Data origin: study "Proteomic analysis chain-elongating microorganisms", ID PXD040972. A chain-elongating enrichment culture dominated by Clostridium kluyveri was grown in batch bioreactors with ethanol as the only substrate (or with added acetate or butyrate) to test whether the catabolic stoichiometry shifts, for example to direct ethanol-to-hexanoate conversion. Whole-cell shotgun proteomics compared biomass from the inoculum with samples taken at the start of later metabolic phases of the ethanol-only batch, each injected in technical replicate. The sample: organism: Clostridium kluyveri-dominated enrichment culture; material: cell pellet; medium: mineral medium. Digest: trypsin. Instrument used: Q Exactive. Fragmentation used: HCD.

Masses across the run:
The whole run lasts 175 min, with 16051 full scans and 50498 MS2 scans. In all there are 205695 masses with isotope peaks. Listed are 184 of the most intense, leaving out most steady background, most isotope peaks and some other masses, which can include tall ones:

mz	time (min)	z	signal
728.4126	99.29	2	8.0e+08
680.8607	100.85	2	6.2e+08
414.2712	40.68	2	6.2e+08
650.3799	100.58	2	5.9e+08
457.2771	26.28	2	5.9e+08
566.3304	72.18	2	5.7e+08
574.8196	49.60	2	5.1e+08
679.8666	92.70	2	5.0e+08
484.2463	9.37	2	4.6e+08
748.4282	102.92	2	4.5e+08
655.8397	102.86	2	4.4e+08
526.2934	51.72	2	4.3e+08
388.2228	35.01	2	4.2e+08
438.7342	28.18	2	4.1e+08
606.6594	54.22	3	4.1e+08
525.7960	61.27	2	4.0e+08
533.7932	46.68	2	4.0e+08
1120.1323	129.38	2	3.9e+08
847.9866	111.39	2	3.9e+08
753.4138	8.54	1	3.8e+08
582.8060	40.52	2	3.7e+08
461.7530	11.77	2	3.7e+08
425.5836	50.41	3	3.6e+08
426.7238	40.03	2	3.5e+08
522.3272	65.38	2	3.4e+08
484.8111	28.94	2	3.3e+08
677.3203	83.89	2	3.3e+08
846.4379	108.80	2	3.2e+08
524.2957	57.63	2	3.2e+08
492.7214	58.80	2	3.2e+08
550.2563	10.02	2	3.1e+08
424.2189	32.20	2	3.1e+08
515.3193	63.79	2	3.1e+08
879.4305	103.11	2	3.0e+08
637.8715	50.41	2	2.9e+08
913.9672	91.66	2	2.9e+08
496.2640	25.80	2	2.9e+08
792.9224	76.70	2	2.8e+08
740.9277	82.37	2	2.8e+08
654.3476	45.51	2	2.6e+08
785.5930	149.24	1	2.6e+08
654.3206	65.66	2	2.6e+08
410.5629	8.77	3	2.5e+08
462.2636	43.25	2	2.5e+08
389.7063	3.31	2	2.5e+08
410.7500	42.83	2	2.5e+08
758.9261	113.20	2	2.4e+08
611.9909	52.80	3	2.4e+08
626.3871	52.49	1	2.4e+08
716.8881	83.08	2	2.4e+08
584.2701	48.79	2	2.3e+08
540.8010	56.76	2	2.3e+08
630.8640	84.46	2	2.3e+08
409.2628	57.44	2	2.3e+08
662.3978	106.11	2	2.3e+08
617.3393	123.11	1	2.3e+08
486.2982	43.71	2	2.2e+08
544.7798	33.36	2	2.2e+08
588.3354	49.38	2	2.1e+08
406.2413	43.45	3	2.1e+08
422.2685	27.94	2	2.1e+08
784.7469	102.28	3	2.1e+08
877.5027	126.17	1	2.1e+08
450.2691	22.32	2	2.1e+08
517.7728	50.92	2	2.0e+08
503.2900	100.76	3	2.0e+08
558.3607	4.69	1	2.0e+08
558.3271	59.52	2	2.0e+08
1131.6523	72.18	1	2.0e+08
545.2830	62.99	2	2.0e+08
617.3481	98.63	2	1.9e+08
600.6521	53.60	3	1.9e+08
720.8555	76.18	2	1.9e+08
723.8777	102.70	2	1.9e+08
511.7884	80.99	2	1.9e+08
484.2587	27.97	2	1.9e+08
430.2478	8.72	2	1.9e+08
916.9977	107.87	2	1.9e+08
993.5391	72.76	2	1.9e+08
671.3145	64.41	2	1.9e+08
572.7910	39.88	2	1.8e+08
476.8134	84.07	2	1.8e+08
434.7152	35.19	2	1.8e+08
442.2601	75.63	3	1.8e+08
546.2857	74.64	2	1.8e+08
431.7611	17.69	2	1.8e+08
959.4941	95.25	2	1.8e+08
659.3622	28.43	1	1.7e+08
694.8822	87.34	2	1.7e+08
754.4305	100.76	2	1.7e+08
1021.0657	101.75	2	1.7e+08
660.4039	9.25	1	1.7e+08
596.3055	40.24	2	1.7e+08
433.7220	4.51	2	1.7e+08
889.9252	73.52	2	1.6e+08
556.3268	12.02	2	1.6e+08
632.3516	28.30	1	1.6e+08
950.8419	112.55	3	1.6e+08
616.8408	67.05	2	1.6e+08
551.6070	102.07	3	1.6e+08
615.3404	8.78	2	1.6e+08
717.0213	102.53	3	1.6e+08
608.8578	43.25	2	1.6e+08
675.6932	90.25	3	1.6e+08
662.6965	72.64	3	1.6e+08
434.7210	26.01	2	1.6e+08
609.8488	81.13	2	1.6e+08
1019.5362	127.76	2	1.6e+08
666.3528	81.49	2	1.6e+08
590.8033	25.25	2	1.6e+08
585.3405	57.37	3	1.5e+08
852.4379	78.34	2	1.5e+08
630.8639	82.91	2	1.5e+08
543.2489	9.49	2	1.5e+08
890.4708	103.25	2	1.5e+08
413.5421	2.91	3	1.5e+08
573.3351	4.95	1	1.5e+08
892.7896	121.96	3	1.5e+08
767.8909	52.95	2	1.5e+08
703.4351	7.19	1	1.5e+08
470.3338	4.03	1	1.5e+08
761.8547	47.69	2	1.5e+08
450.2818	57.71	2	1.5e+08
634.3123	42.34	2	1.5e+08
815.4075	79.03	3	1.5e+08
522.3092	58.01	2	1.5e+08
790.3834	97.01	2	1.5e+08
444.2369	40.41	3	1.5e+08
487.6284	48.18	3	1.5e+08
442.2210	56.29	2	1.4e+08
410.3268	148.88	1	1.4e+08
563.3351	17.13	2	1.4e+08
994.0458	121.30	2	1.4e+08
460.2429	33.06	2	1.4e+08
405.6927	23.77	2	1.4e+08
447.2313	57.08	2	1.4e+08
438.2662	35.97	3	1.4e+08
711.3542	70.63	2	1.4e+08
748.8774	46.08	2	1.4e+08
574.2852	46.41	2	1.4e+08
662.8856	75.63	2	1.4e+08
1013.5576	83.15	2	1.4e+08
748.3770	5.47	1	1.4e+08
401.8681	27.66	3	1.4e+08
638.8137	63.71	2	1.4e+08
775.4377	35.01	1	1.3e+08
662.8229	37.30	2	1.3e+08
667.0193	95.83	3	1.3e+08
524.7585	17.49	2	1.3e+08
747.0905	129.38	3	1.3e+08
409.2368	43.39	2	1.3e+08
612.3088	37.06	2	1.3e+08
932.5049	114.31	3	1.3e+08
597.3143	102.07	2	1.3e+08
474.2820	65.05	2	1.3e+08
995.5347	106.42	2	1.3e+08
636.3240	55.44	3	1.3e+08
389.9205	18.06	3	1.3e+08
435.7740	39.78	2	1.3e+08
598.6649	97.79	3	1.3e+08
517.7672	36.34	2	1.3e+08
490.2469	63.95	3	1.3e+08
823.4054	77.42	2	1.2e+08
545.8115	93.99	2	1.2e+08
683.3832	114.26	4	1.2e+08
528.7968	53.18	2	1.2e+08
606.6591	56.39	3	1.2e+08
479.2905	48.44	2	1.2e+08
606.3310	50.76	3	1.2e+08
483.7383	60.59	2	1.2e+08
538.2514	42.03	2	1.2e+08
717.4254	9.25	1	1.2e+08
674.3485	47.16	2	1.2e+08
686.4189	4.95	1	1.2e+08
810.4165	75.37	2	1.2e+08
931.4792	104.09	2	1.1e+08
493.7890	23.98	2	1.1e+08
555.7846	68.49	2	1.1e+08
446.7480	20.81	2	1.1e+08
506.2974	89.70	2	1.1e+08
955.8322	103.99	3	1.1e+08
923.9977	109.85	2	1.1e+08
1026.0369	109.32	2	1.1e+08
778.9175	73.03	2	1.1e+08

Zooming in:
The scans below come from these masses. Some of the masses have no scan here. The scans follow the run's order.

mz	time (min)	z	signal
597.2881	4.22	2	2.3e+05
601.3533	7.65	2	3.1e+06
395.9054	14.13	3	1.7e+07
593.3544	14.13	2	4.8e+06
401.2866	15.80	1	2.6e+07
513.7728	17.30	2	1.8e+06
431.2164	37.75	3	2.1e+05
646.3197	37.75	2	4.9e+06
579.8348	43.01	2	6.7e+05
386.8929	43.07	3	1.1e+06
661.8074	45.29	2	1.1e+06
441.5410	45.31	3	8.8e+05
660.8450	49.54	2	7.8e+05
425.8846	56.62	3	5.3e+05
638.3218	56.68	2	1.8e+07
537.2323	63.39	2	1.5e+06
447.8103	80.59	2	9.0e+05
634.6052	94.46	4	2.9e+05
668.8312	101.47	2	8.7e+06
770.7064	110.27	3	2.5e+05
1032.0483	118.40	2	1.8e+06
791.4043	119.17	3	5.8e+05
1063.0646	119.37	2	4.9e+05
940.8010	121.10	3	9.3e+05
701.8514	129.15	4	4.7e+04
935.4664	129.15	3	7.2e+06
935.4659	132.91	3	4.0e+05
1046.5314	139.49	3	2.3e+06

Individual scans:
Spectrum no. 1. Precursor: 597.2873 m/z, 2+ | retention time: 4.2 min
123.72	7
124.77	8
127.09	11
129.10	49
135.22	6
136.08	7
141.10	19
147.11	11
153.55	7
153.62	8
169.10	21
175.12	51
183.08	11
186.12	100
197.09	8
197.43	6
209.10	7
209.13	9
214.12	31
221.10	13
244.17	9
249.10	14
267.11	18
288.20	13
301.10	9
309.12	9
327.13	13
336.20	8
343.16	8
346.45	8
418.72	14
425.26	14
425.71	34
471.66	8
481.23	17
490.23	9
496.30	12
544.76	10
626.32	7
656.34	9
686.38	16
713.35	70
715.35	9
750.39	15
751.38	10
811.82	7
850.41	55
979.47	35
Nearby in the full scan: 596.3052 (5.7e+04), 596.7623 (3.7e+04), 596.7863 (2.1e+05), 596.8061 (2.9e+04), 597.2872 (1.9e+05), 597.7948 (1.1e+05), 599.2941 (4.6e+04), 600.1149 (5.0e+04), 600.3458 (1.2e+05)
Proposed peptide: NVEHGC[Carbamidomethyl]AHIR via the M+1 peak
Reliability: very high
Ion assignments: 175.12: y1; 186.12: a2; 197.09: b2-NH3; 214.12: b2; 249.10: int(EH-H2O); 267.11: int(EH); 288.20: y2; 343.16: b3; 425.26: y3; 425.71: y7^2; 481.23: y8-H2O^2; 490.23: y8^2; 496.30: y4; 656.34: y5; 713.35: y6; 850.41: y7; 979.47: y8

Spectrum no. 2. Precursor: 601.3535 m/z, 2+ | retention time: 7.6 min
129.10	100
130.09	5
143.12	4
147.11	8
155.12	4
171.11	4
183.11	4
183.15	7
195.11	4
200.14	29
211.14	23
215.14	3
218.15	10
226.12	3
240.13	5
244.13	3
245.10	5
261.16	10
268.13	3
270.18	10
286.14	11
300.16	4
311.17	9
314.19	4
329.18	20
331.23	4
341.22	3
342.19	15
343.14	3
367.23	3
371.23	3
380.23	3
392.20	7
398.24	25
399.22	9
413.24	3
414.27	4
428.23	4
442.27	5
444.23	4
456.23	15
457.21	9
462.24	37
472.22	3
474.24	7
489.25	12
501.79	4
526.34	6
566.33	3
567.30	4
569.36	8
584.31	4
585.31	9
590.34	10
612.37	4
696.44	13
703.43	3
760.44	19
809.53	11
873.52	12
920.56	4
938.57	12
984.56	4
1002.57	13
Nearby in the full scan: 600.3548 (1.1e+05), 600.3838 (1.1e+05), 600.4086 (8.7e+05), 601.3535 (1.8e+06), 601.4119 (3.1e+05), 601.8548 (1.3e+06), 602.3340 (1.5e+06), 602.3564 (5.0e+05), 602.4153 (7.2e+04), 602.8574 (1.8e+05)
Proposed peptide: none found

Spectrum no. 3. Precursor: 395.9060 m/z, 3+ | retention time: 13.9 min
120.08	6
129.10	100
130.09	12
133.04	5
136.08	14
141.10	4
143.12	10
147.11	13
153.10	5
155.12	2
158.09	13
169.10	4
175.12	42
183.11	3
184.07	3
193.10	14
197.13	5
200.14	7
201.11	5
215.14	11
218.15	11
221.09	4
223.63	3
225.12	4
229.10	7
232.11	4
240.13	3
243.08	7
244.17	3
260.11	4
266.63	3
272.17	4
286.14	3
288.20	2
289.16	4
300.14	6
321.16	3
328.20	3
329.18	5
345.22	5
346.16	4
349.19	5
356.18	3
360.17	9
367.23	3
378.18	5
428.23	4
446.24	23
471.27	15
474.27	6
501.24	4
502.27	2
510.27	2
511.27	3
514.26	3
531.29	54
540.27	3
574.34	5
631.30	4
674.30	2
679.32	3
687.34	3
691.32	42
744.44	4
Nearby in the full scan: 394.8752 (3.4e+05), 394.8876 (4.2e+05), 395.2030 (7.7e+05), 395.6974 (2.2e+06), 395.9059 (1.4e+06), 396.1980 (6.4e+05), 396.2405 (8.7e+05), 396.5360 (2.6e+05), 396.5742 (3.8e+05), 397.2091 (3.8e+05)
Proposed peptide: unidentified

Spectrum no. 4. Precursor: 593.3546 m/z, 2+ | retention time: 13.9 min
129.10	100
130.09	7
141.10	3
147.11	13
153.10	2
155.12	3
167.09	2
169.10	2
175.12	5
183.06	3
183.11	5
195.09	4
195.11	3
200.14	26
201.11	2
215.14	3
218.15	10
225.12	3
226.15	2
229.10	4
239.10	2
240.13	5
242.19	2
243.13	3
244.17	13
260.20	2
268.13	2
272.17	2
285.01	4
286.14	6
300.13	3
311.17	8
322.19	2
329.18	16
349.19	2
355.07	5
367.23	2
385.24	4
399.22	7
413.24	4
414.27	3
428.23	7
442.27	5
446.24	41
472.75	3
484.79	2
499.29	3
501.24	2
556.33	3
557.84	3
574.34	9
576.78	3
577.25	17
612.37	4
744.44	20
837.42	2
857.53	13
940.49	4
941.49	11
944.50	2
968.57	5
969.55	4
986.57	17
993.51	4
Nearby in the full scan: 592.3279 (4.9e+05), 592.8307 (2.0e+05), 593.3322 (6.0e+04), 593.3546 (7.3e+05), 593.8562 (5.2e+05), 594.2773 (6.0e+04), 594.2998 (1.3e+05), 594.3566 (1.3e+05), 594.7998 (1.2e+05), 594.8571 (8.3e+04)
Proposed peptide: no confident match

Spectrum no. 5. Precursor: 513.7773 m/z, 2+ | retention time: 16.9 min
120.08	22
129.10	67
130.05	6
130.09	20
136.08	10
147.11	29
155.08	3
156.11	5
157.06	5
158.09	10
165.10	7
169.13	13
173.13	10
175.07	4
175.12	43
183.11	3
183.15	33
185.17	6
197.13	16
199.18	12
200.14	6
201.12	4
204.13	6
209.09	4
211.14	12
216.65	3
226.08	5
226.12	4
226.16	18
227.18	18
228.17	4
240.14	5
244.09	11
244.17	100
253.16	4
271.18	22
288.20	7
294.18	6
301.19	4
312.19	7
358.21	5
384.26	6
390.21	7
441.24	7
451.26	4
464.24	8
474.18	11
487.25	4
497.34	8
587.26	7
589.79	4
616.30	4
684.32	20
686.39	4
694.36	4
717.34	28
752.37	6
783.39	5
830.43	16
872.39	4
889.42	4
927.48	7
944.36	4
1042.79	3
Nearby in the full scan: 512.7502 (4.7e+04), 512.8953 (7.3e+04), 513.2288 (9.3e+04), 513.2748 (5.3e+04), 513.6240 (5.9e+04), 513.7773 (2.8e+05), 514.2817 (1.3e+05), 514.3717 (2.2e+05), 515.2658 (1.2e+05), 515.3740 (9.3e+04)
Proposed peptide: VPITEQDPK
Reliability: very high
Ion assignments: 129.10: y1-H2O; 130.09: y1-NH3; 147.11: y1; 169.13: a2; 197.13: b2; 226.16: y2-H2O; 244.17: y2; 294.18: int(PIT-H2O); 312.19: int(PIT); 441.24: int(PITE); 464.24: y8^2; 474.18: int(TEQD); 487.25: y4; 616.30: y5; 684.32: int(PITEQD); 717.34: y6; 783.39: b7; 830.43: y7; 927.48: y8

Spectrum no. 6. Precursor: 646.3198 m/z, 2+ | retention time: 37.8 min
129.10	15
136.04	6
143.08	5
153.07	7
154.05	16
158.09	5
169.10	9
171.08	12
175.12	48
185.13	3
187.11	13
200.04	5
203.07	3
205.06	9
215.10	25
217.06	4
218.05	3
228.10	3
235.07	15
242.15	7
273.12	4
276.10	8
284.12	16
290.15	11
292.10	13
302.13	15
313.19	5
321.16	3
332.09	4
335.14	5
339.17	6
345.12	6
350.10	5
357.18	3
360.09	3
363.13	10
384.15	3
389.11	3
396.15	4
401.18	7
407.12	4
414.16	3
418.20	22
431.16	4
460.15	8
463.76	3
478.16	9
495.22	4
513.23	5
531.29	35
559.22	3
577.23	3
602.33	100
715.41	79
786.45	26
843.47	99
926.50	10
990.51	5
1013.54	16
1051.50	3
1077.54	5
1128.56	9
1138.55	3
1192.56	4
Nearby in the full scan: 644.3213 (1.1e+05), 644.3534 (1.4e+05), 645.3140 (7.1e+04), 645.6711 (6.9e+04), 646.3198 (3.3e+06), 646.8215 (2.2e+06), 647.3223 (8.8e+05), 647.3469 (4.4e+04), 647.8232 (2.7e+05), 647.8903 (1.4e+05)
Proposed peptide: VDSM[Oxidation]GAIALQDR
Reliability: very high
Ion assignments: 158.09: y1-NH3; 175.12: y1; 185.13: int(AI); 187.11: a2; 203.07: int(DS); 205.06: int(M[Oxidation]G); 215.10: b2; 217.06: int(SM[Oxidation]-H2O); 235.07: int(SM[Oxidation]); 242.15: int(LQ); 273.12: y2-NH3; 276.10: int(M[Oxidation]GA); 284.12: b3-H2O; 290.15: y2; 292.10: int(SM[Oxidation]G); 302.13: b3; 313.19: int(ALQ); 332.09: int(DSM[Oxidation]-H2O); 350.10: int(DSM[Oxidation]); 357.18: int(LQD); 363.13: int(SM[Oxidation]GA); 401.18: y3-NH3; 407.12: int(DSM[Oxidation]G); 418.20: y3; 431.16: b4-H2O; 513.23: b6-CH4SO; 531.29: y4; 559.22: b6-H2O; 577.23: b6; 602.33: y5; 715.41: y6; 786.45: y7; 843.47: y8; 926.50: y9-CH4SO; 990.51: y9; 1013.54: y10-CH4SO; 1077.54: y10; 1128.56: y11-CH4SO; 1192.56: y11

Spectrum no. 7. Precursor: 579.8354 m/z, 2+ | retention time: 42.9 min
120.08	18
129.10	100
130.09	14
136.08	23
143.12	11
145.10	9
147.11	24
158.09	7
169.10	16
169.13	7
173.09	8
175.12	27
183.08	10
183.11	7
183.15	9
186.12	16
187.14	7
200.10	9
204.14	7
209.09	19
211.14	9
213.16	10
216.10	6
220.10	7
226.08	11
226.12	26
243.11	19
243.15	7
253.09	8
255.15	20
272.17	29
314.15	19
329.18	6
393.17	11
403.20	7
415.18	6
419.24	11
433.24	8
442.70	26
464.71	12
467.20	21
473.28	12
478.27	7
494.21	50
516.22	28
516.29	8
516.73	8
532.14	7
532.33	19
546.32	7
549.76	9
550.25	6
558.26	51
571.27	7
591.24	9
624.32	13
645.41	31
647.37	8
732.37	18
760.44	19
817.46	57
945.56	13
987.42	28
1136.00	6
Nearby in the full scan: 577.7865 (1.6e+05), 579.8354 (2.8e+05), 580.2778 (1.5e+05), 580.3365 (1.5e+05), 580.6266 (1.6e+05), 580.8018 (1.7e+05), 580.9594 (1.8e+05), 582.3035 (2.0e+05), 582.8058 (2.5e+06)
Proposed peptide: VNKGDILFPR
Reliability: very high
Ion assignments: 120.08: immonium F; 158.09: y1-NH3; 175.12: y1; 186.12: a2; 255.15: y2-NH3; 272.17: y2; 419.24: y3; 473.28: y8^2; 532.33: y4; 645.41: y5; 760.44: y6; 817.46: y7; 945.56: y8

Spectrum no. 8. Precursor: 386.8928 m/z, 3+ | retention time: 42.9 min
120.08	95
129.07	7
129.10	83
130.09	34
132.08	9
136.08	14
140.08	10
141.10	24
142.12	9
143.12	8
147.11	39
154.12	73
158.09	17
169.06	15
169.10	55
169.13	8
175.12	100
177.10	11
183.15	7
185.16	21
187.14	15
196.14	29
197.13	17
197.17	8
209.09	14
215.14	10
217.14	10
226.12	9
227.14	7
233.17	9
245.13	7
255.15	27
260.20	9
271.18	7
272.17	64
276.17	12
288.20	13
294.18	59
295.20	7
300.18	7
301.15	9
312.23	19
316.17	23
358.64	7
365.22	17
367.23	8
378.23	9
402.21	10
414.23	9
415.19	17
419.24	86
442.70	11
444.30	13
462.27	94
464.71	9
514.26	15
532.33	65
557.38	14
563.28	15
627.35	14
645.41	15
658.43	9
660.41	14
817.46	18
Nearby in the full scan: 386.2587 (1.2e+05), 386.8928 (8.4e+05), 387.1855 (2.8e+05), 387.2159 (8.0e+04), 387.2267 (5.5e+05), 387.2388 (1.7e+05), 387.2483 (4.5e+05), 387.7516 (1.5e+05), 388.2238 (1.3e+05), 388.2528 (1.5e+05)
Same neutral mass as scan 7, at another charge and at about the same time. Shared peaks include scan 7's y1, y2, y3, y4, y5 and y7.
Proposed peptide: VNKGDILFPR
Reliability: very high
Ion assignments: 120.08: immonium F; 158.09: y1-NH3; 175.12: y1; 255.15: y2-NH3; 272.17: y2; 301.15: int(KGD); 402.21: y3-NH3; 414.23: int(KGDI); 419.24: y3; 514.26: b5; 532.33: y4; 627.35: b6; 645.41: y5; 817.46: y7

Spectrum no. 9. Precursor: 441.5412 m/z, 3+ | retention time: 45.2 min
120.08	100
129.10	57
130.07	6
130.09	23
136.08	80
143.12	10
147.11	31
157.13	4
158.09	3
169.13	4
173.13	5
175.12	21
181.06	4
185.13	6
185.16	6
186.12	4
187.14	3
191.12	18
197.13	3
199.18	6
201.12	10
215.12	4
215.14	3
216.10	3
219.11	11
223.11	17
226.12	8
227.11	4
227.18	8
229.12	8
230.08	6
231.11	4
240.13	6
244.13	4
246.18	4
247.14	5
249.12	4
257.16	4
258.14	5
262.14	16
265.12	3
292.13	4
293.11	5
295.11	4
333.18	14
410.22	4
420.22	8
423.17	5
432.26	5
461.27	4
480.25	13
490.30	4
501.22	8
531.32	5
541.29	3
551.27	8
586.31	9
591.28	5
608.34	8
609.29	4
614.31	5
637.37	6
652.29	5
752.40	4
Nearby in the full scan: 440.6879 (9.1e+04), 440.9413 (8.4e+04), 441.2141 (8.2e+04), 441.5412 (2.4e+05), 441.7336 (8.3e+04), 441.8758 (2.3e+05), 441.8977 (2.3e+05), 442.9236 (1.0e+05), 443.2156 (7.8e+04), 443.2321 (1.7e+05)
Proposed peptide: KQYMYEFADK
Reliability: very high
Ion assignments: 120.08: b2-H2O^2; 129.10: y1-H2O; 130.09: y1-NH3; 136.08: immonium Y; 147.11: y1; 191.12: int(FA-CO); 219.11: int(FA); 240.13: b2-NH3; 244.13: y2-H2O; 257.16: b2; 262.14: y2; 265.12: int(YE-CO); 292.13: int(QY); 293.11: int(YE); 333.18: y3; 420.22: b3; 423.17: int(QYM); 480.25: y4; 551.27: b4; 591.28: y5-H2O; 609.29: y5

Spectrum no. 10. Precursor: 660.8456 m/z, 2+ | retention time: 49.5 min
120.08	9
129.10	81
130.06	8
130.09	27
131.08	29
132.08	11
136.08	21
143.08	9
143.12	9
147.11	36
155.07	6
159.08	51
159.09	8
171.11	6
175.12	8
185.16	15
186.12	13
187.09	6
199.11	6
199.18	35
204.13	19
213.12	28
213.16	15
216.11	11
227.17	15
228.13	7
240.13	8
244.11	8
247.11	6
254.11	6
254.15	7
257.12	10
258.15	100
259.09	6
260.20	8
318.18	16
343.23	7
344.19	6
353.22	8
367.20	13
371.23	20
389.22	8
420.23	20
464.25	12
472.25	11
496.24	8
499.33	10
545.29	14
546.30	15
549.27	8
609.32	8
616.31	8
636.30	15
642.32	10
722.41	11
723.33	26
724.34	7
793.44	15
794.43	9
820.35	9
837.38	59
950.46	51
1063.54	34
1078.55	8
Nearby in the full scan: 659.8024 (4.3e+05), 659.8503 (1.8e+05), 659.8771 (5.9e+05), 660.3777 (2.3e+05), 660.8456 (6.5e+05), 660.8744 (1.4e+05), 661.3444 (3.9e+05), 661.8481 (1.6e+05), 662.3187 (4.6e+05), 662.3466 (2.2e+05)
Proposed peptide: SAVLLNSSEC[Carbamidomethyl]LK
Reliability: very high
Ion assignments: 129.10: y1-H2O; 130.09: y1-NH3; 131.08: a2; 143.12: int(AV-CO); 147.11: y1; 159.08: b2; 171.11: int(AV); 185.16: int(VL-CO); 199.18: int(LL-CO); 213.16: int(VL); 227.17: int(LL); 228.13: int(LN); 240.13: b3-H2O; 258.15: b3; 260.20: y2; 343.23: a4; 353.22: b4-H2O; 371.23: b4; 420.23: y3; 549.27: y4; 636.30: y5; 820.35: y7-NH3; 837.38: y7; 950.46: y8; 1063.54: y9

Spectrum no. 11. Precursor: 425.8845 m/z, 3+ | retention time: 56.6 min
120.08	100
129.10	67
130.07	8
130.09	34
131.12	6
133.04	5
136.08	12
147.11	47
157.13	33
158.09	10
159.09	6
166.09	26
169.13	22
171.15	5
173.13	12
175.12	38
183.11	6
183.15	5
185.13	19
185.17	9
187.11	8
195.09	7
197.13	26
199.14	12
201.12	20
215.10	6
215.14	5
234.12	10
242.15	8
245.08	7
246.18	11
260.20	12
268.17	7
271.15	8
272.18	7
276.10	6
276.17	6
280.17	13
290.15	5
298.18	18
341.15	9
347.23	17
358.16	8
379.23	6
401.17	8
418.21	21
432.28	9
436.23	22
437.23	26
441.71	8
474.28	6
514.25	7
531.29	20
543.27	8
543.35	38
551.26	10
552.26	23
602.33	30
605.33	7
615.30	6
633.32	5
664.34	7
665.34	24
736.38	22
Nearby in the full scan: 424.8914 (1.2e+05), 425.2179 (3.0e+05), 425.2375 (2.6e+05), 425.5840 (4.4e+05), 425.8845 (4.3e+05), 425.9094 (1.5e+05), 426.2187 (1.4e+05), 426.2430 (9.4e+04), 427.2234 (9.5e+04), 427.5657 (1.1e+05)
Relative to scan 6, the neutral mass is about 15.99 Da lighter. Recurring here: that scan's b2, y1, y2, y3, y4 and y5.
Proposed peptide: VDSMGAIALQDR
Reliability: very high
Ion assignments: 158.09: y1-NH3; 175.12: y1; 187.11: a2; 215.10: b2; 290.15: y2; 418.21: y3; 531.29: y4; 602.33: y5

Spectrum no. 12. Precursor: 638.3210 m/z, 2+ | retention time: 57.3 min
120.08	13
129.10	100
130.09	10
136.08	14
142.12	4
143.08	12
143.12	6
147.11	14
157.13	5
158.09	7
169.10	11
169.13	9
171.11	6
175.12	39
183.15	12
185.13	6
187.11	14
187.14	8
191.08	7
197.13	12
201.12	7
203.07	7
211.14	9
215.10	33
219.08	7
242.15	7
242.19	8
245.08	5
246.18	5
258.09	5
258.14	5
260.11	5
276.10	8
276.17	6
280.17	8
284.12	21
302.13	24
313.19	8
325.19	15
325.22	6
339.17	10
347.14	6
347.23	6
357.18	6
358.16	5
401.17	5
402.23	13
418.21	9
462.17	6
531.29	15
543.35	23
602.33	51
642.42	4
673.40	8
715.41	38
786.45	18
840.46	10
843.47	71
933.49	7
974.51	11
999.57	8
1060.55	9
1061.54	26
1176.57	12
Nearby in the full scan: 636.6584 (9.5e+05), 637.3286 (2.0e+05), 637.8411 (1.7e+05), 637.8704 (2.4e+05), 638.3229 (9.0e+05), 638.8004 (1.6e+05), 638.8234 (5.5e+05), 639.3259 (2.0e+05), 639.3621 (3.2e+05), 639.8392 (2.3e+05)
Same neutral mass as scan 11, at another charge. Shared peaks include scan 11's b2, y1, y3, y4 and y5.
Proposed peptide: VDSMGAIALQDR
Reliability: very high
Ion assignments: 157.13: int(AI-CO); 158.09: y1-NH3; 175.12: y1; 185.13: int(AI); 187.11: a2; 191.08: int(SM-CO); 203.07: int(DS); 215.10: b2; 219.08: int(SM); 242.15: int(LQ); 258.09: int(SMG-H2O); 260.11: int(MGA); 276.10: int(SMG); 284.12: b3-H2O; 302.13: b3; 313.19: int(ALQ); 347.14: int(SMGA); 357.18: int(LQD); 401.17: y3-NH3; 418.21: y3; 531.29: y4; 602.33: y5; 715.41: y6; 786.45: y7; 843.47: y8; 974.51: y9; 1061.54: y10; 1176.57: y11

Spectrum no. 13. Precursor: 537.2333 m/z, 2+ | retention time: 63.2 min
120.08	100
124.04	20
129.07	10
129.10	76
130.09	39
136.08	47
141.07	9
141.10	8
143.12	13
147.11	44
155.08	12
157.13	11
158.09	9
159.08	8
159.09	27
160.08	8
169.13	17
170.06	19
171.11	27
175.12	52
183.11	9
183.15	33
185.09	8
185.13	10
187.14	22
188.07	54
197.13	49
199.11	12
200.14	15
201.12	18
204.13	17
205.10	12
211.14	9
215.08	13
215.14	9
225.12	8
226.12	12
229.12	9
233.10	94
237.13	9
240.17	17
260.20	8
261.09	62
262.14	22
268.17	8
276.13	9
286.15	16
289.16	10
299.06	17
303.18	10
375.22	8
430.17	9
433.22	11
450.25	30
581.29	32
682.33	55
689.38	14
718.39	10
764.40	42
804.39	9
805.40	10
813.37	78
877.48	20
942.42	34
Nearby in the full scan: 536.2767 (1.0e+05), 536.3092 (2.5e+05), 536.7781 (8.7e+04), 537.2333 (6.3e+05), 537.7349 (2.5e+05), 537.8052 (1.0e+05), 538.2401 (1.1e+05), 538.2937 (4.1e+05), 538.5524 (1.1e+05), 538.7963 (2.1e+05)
Proposed peptide: MEMTMFQR
Reliability: very high
Ion assignments: 120.08: immonium F; 158.09: y1-NH3; 175.12: y1; 233.10: a2; 261.09: b2; 286.15: y2-NH3; 303.18: y2; 433.22: y3-NH3; 450.25: y3; 581.29: y4; 682.33: y5; 813.37: y6; 942.42: y7

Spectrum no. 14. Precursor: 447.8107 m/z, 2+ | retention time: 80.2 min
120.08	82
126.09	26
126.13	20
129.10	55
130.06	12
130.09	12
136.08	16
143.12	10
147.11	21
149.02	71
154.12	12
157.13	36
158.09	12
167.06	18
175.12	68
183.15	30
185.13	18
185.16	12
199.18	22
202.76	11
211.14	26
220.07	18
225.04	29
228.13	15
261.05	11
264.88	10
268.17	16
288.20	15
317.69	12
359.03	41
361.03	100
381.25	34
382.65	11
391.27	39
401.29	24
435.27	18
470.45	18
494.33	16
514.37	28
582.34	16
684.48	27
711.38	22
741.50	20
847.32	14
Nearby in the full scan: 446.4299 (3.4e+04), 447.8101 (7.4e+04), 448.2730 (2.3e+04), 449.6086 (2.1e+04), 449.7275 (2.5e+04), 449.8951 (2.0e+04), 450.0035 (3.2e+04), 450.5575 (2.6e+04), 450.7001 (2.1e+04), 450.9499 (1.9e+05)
Proposed peptide: AIIVPLIR
Reliability: very low
Ion assignments: 157.13: a2; 158.09: y1-NH3; 175.12: y1; 185.13: b2; 288.20: y2; 401.29: y3; 494.33: b5

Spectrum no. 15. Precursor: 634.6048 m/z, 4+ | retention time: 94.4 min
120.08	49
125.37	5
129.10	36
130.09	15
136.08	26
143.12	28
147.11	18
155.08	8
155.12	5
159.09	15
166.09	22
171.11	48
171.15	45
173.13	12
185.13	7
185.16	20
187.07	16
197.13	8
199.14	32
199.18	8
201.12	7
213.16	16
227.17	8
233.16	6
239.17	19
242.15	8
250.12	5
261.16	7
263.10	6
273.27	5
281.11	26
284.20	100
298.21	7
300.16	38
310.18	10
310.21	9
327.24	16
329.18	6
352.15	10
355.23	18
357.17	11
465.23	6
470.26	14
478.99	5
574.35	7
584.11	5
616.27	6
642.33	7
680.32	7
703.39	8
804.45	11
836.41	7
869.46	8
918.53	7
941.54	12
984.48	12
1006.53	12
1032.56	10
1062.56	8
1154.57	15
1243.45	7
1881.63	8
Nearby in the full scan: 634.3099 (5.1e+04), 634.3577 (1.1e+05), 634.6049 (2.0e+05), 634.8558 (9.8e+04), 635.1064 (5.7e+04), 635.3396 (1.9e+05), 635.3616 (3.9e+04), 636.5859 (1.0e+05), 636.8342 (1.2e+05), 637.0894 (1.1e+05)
Proposed peptide: VVVLLGQNHDKLWDITEGELKK via the M+1 peak
Reliability: high
Ion assignments: 129.10: y1-H2O; 130.09: y1-NH3; 147.11: y1; 159.09: immonium W; 171.15: a2; 199.14: b2; 298.21: b3; 574.35: y5; 703.39: y6; 804.45: y7; 1032.56: y9; 1062.56: y18^2

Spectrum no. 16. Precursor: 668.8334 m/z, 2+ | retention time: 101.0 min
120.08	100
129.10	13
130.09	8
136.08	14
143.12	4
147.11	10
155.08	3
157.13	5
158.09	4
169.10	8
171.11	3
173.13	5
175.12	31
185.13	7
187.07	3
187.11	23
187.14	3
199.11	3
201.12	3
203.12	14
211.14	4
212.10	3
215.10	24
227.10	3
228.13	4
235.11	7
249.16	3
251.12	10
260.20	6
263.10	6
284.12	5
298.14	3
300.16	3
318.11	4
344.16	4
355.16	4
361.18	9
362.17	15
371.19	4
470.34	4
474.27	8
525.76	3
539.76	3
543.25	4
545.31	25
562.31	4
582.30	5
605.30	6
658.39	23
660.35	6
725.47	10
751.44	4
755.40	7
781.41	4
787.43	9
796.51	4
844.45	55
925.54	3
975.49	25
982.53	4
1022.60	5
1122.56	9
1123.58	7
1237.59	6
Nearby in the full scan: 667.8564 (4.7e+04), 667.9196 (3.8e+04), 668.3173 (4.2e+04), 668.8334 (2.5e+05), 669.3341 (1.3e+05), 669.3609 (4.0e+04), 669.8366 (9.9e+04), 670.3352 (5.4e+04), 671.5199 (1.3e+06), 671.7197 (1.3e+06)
Proposed peptide: VDFMGEIALADR
Reliability: very high
Ion assignments: 120.08: immonium F; 157.13: int(IA-CO); 158.09: y1-NH3; 175.12: y1; 185.13: int(IA); 187.07: int(GE); 187.11: a2; 215.10: b2; 235.11: int(DF-CO); 263.10: int(DF); 300.16: int(GEI); 318.11: int(MGE); 344.16: b3-H2O; 361.18: y3; 362.17: b3; 371.19: int(GEIA); 474.27: y4; 545.31: y5; 658.39: y6; 787.43: y7; 844.45: y8; 975.49: y9; 1122.56: y10; 1237.59: y11

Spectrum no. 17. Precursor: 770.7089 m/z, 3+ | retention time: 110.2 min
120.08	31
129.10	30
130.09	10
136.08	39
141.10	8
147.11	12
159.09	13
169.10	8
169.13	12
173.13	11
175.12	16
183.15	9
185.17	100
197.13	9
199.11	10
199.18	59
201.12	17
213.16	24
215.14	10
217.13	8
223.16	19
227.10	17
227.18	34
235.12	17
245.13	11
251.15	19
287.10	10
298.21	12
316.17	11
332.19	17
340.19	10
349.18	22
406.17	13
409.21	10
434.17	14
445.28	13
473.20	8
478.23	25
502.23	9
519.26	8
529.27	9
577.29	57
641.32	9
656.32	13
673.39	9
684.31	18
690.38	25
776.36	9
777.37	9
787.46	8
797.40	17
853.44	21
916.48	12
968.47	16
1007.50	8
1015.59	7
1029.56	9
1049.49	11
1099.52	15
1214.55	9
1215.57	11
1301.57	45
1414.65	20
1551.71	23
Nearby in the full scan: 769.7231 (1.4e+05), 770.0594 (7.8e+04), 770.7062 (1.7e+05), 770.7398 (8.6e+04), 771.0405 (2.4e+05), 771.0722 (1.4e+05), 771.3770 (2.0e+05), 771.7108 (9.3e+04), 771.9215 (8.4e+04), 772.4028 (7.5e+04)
Proposed peptide: VLGDNFIHISDMDYIVESSR
Reliability: very high
Ion assignments: 120.08: immonium F; 136.08: immonium Y; 173.13: int(IS-CO); 175.12: y1; 185.17: a2; 201.12: int(IS); 213.16: b2; 223.16: int(IH-CO); 245.13: y2-NH3; 251.15: int(IH); 287.10: int(GDN); 349.18: y3; 434.17: int(GDNF); 478.23: y4; 577.29: y5; 690.38: y6; 776.36: y13^2; 853.44: y7; 968.47: y8; 1049.49: y18^2; 1099.52: y9; 1214.55: y10; 1301.57: y11; 1414.65: y12; 1551.71: y13

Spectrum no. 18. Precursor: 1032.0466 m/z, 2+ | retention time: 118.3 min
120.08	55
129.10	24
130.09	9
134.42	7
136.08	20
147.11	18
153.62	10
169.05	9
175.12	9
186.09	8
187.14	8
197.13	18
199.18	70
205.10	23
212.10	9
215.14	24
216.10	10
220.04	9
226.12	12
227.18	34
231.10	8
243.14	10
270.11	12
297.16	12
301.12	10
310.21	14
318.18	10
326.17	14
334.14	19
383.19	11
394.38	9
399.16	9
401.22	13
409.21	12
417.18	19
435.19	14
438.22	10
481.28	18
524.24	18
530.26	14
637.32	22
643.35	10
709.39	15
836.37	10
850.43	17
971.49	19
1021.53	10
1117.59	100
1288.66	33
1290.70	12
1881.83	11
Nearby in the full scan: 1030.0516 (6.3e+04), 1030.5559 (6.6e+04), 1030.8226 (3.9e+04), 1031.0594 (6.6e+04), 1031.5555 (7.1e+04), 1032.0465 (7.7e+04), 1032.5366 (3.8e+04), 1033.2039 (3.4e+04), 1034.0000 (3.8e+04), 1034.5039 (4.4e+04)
Proposed peptide: LIFGETIGNPGLNVLDFDK via the M+1 peak
Reliability: high
Ion assignments: 120.08: immonium F; 129.10: y1-H2O; 130.09: y1-NH3; 147.11: y1; 187.14: int(TI-CO); 197.13: int(TI-H2O); 199.18: a2; 205.10: int(FG); 212.10: int(NP); 215.14: int(TI); 227.18: b2; 231.10: int(ET); 334.14: int(FGE); 409.21: y3; 435.19: int(FGET); 481.28: int(PGLNV); 524.24: y4; 637.32: y5; 643.35: b6-H2O; 850.43: y7; 1117.59: y10; 1288.66: y12

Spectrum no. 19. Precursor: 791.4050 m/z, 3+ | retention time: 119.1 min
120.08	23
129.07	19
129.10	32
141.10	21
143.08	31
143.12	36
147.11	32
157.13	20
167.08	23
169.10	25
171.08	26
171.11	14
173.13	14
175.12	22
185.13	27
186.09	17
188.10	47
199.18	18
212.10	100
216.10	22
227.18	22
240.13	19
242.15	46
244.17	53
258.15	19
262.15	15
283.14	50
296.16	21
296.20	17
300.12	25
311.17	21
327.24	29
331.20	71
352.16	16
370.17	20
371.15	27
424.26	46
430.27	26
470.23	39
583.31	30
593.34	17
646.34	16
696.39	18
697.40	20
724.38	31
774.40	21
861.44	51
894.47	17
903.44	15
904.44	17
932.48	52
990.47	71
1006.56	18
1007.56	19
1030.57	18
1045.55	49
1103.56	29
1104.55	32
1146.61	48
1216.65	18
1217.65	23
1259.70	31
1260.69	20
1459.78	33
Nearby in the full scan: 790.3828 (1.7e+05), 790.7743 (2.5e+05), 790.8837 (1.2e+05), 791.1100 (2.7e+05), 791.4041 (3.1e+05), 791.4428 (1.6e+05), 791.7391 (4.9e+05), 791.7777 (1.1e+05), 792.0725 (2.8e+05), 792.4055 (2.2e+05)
Proposed peptide: NTPNASAASVAELTLAHMFAISR
Reliability: very high
Ion assignments: 120.08: immonium F; 175.12: y1; 188.10: a2; 216.10: b2; 240.13: int(ASV-H2O); 258.15: int(ASV); 262.15: y2; 283.14: int(PNA); 370.17: int(PNAS); 593.34: y5; 724.38: y6; 861.44: y7; 894.47: y17^2; 932.48: y8; 990.47: b20-H2O^2; 1045.55: y9; 1146.61: y10; 1259.70: y11; 1459.78: y13

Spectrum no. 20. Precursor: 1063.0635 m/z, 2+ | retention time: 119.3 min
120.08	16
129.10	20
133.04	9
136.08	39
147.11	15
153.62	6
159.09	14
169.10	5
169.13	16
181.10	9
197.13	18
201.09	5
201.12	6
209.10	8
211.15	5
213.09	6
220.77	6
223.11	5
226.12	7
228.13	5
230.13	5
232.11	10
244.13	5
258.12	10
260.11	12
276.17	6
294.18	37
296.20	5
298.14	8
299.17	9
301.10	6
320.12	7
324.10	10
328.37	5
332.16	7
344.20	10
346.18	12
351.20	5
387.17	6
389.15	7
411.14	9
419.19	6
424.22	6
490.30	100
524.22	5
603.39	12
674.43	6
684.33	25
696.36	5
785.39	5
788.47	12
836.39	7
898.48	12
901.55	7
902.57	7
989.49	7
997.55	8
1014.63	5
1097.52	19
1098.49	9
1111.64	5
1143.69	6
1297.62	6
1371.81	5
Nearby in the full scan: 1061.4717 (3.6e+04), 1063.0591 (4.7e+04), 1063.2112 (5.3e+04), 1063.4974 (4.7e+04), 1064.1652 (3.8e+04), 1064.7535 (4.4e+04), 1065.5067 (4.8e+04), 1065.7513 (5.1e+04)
Proposed peptide: ISYC[Carbamidomethyl]VETQQIINALPVFK via the M+2 peak
Reliability: very high
Ion assignments: 120.08: immonium F; 129.10: y1-H2O; 133.04: immonium C(cam); 136.08: immonium Y; 147.11: y1; 201.12: b2; 276.17: y2-H2O; 294.18: y2; 299.17: int(INA); 344.20: int(PVF); 346.18: b3-H2O; 389.15: int(C[Carbamidomethyl]VE); 411.14: int(SYC[Carbamidomethyl]); 490.30: y4; 524.22: b4; 603.39: y5; 674.43: y6; 788.47: y7; 901.55: y8; 1014.63: y9; 1371.81: y12

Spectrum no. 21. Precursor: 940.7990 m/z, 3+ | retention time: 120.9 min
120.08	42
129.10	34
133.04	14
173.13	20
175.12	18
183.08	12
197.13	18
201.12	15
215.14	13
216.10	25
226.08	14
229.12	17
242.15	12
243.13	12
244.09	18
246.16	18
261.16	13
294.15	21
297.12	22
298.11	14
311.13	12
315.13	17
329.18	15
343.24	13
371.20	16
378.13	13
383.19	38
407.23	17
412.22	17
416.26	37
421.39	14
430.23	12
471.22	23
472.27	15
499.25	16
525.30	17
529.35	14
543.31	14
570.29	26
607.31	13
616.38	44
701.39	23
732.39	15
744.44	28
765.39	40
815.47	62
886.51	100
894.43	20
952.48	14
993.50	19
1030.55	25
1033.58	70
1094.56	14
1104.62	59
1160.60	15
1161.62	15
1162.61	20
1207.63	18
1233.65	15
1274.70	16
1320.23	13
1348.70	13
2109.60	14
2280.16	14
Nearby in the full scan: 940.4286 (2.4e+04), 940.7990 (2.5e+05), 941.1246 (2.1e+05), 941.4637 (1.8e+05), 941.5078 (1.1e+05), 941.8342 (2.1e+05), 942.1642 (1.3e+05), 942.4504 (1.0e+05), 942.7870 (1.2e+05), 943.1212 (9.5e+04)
Proposed peptide: AVEAGAPDGLIQC[Carbamidomethyl]MSILTVEGTAELM[Oxidation]K
Reliability: high
Ion assignments: 129.10: y1-H2O; 133.04: immonium C(cam); 294.15: y2; 343.24: y3-CH4SO; 371.20: b4; 383.19: y7^2; 407.23: y3; 472.27: y4-CH4SO; 499.25: b6; 607.31: y5; 701.39: y7-CH4SO; 765.39: y7; 894.43: y8; 993.50: y9; 1030.55: y10-CH4SO; 1094.56: y10; 1207.63: y11

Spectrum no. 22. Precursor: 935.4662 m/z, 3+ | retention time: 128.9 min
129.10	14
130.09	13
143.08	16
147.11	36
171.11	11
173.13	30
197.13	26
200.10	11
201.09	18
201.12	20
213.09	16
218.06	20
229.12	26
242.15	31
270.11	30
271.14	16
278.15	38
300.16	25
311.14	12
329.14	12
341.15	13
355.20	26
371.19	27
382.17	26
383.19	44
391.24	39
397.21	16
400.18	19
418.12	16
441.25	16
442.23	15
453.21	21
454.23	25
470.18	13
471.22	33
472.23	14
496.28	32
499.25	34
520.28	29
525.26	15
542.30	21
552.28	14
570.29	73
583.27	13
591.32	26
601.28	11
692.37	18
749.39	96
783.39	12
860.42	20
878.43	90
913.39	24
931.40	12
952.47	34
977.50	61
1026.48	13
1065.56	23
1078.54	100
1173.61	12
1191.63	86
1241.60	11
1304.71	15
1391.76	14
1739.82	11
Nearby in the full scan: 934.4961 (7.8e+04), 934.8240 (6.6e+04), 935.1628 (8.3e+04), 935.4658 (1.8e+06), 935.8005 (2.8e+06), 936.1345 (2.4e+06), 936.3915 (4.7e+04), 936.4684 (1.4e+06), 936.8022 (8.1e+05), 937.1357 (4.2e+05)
Relative to scan 21, this peptide measures about 16.00 Da lighter. The peaks in common include scan 21's b4 and b6. Moved by the same mass: that scan's y2 to 278.15, y3 to 391.24, y5 to 591.32, y7 to 749.39, y8 to 878.43.
Proposed peptide: AVEAGAPDGLIQC[Carbamidomethyl]MSILTVEGTAELMK
Reliability: very high
Ion assignments: 129.10: y1-H2O; 130.09: y1-NH3; 147.11: y1; 171.11: b2; 173.13: int(SI-CO); 200.10: int(AGA); 201.09: int(EA); 201.12: int(SI); 213.09: int(PD); 229.12: int(VE); 242.15: int(IQ); 270.11: int(PDG); 278.15: y2; 300.16: b3; 329.14: int(EAGA); 341.15: int(GAPD); 371.19: b4; 383.19: int(PDGL); 391.24: y3; 496.28: int(PDGLI); 499.25: b6; 520.28: y4; 591.32: y5; 692.37: y6; 749.39: y7; 860.42: y8-H2O; 878.43: y8; 977.50: y9; 1078.54: y10; 1191.63: y11; 1304.71: y12; 1391.76: y13

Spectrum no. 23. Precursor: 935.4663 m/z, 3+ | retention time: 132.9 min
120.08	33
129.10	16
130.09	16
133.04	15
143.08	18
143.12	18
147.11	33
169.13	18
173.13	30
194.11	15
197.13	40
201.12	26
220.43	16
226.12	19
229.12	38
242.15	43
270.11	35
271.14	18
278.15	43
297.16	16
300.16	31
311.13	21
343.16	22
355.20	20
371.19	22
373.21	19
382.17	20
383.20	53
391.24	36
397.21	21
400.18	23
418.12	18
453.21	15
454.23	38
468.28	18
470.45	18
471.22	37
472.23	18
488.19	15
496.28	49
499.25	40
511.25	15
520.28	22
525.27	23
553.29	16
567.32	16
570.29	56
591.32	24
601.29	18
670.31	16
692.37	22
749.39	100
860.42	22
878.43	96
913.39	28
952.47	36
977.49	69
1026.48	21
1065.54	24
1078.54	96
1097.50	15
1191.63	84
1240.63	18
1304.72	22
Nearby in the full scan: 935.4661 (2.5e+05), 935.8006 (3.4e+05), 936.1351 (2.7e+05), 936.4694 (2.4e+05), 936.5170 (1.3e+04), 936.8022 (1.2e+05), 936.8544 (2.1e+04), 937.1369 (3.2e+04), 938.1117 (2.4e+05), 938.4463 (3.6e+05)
Same precursor as scan 22, but 4 min later. Shared peaks include scan 22's y5, y6, y7, y8, y9, y10, y11 and y12.
Proposed peptide: AVEAGAPDGLIQC[Carbamidomethyl]MSILTVEGTAELMK
Reliability: very high
Ion assignments: 129.10: y1-H2O; 130.09: y1-NH3; 133.04: immonium C(cam); 143.12: a2; 147.11: y1; 173.13: int(SI-CO); 201.12: int(SI); 226.12: int(GAP); 229.12: int(VE); 242.15: int(IQ); 270.11: int(PDG); 278.15: y2; 297.16: int(AGAP); 300.16: b3; 371.19: b4; 391.24: y3; 496.28: int(PDGLI); 499.25: b6; 520.28: y4; 591.32: y5; 692.37: y6; 749.39: y7; 860.42: y8-H2O; 878.43: y8; 977.49: y9; 1078.54: y10; 1191.63: y11; 1304.72: y12

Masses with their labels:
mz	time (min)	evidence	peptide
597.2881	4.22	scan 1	NVEHGC[Carbamidomethyl]AHIR via the M+1 peak
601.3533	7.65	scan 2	unknown
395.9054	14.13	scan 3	unknown
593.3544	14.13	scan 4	unknown
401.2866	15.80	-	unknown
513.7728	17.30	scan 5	VPITEQDPK
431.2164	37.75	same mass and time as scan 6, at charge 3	VDSM[Oxidation]GAIALQDR
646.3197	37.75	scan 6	VDSM[Oxidation]GAIALQDR
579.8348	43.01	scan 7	VNKGDILFPR
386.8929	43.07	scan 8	VNKGDILFPR
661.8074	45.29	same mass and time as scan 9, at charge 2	KQYMYEFADK
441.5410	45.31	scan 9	KQYMYEFADK
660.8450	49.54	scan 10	SAVLLNSSEC[Carbamidomethyl]LK
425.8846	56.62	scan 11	VDSMGAIALQDR
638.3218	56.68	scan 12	VDSMGAIALQDR
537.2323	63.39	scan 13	MEMTMFQR
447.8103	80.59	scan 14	AIIVPLIR (only a guess)
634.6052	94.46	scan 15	VVVLLGQNHDKLWDITEGELKK via the M+1 peak
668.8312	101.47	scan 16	VDFMGEIALADR
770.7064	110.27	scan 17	VLGDNFIHISDMDYIVESSR
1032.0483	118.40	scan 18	LIFGETIGNPGLNVLDFDK via the M+1 peak
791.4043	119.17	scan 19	NTPNASAASVAELTLAHMFAISR
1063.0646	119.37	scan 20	ISYC[Carbamidomethyl]VETQQIINALPVFK via the M+2 peak
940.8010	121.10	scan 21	AVEAGAPDGLIQC[Carbamidomethyl]MSILTVEGTAELM[Oxidation]K
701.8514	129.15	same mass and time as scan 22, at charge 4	AVEAGAPDGLIQC[Carbamidomethyl]MSILTVEGTAELMK
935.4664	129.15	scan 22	AVEAGAPDGLIQC[Carbamidomethyl]MSILTVEGTAELMK
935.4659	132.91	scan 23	AVEAGAPDGLIQC[Carbamidomethyl]MSILTVEGTAELMK
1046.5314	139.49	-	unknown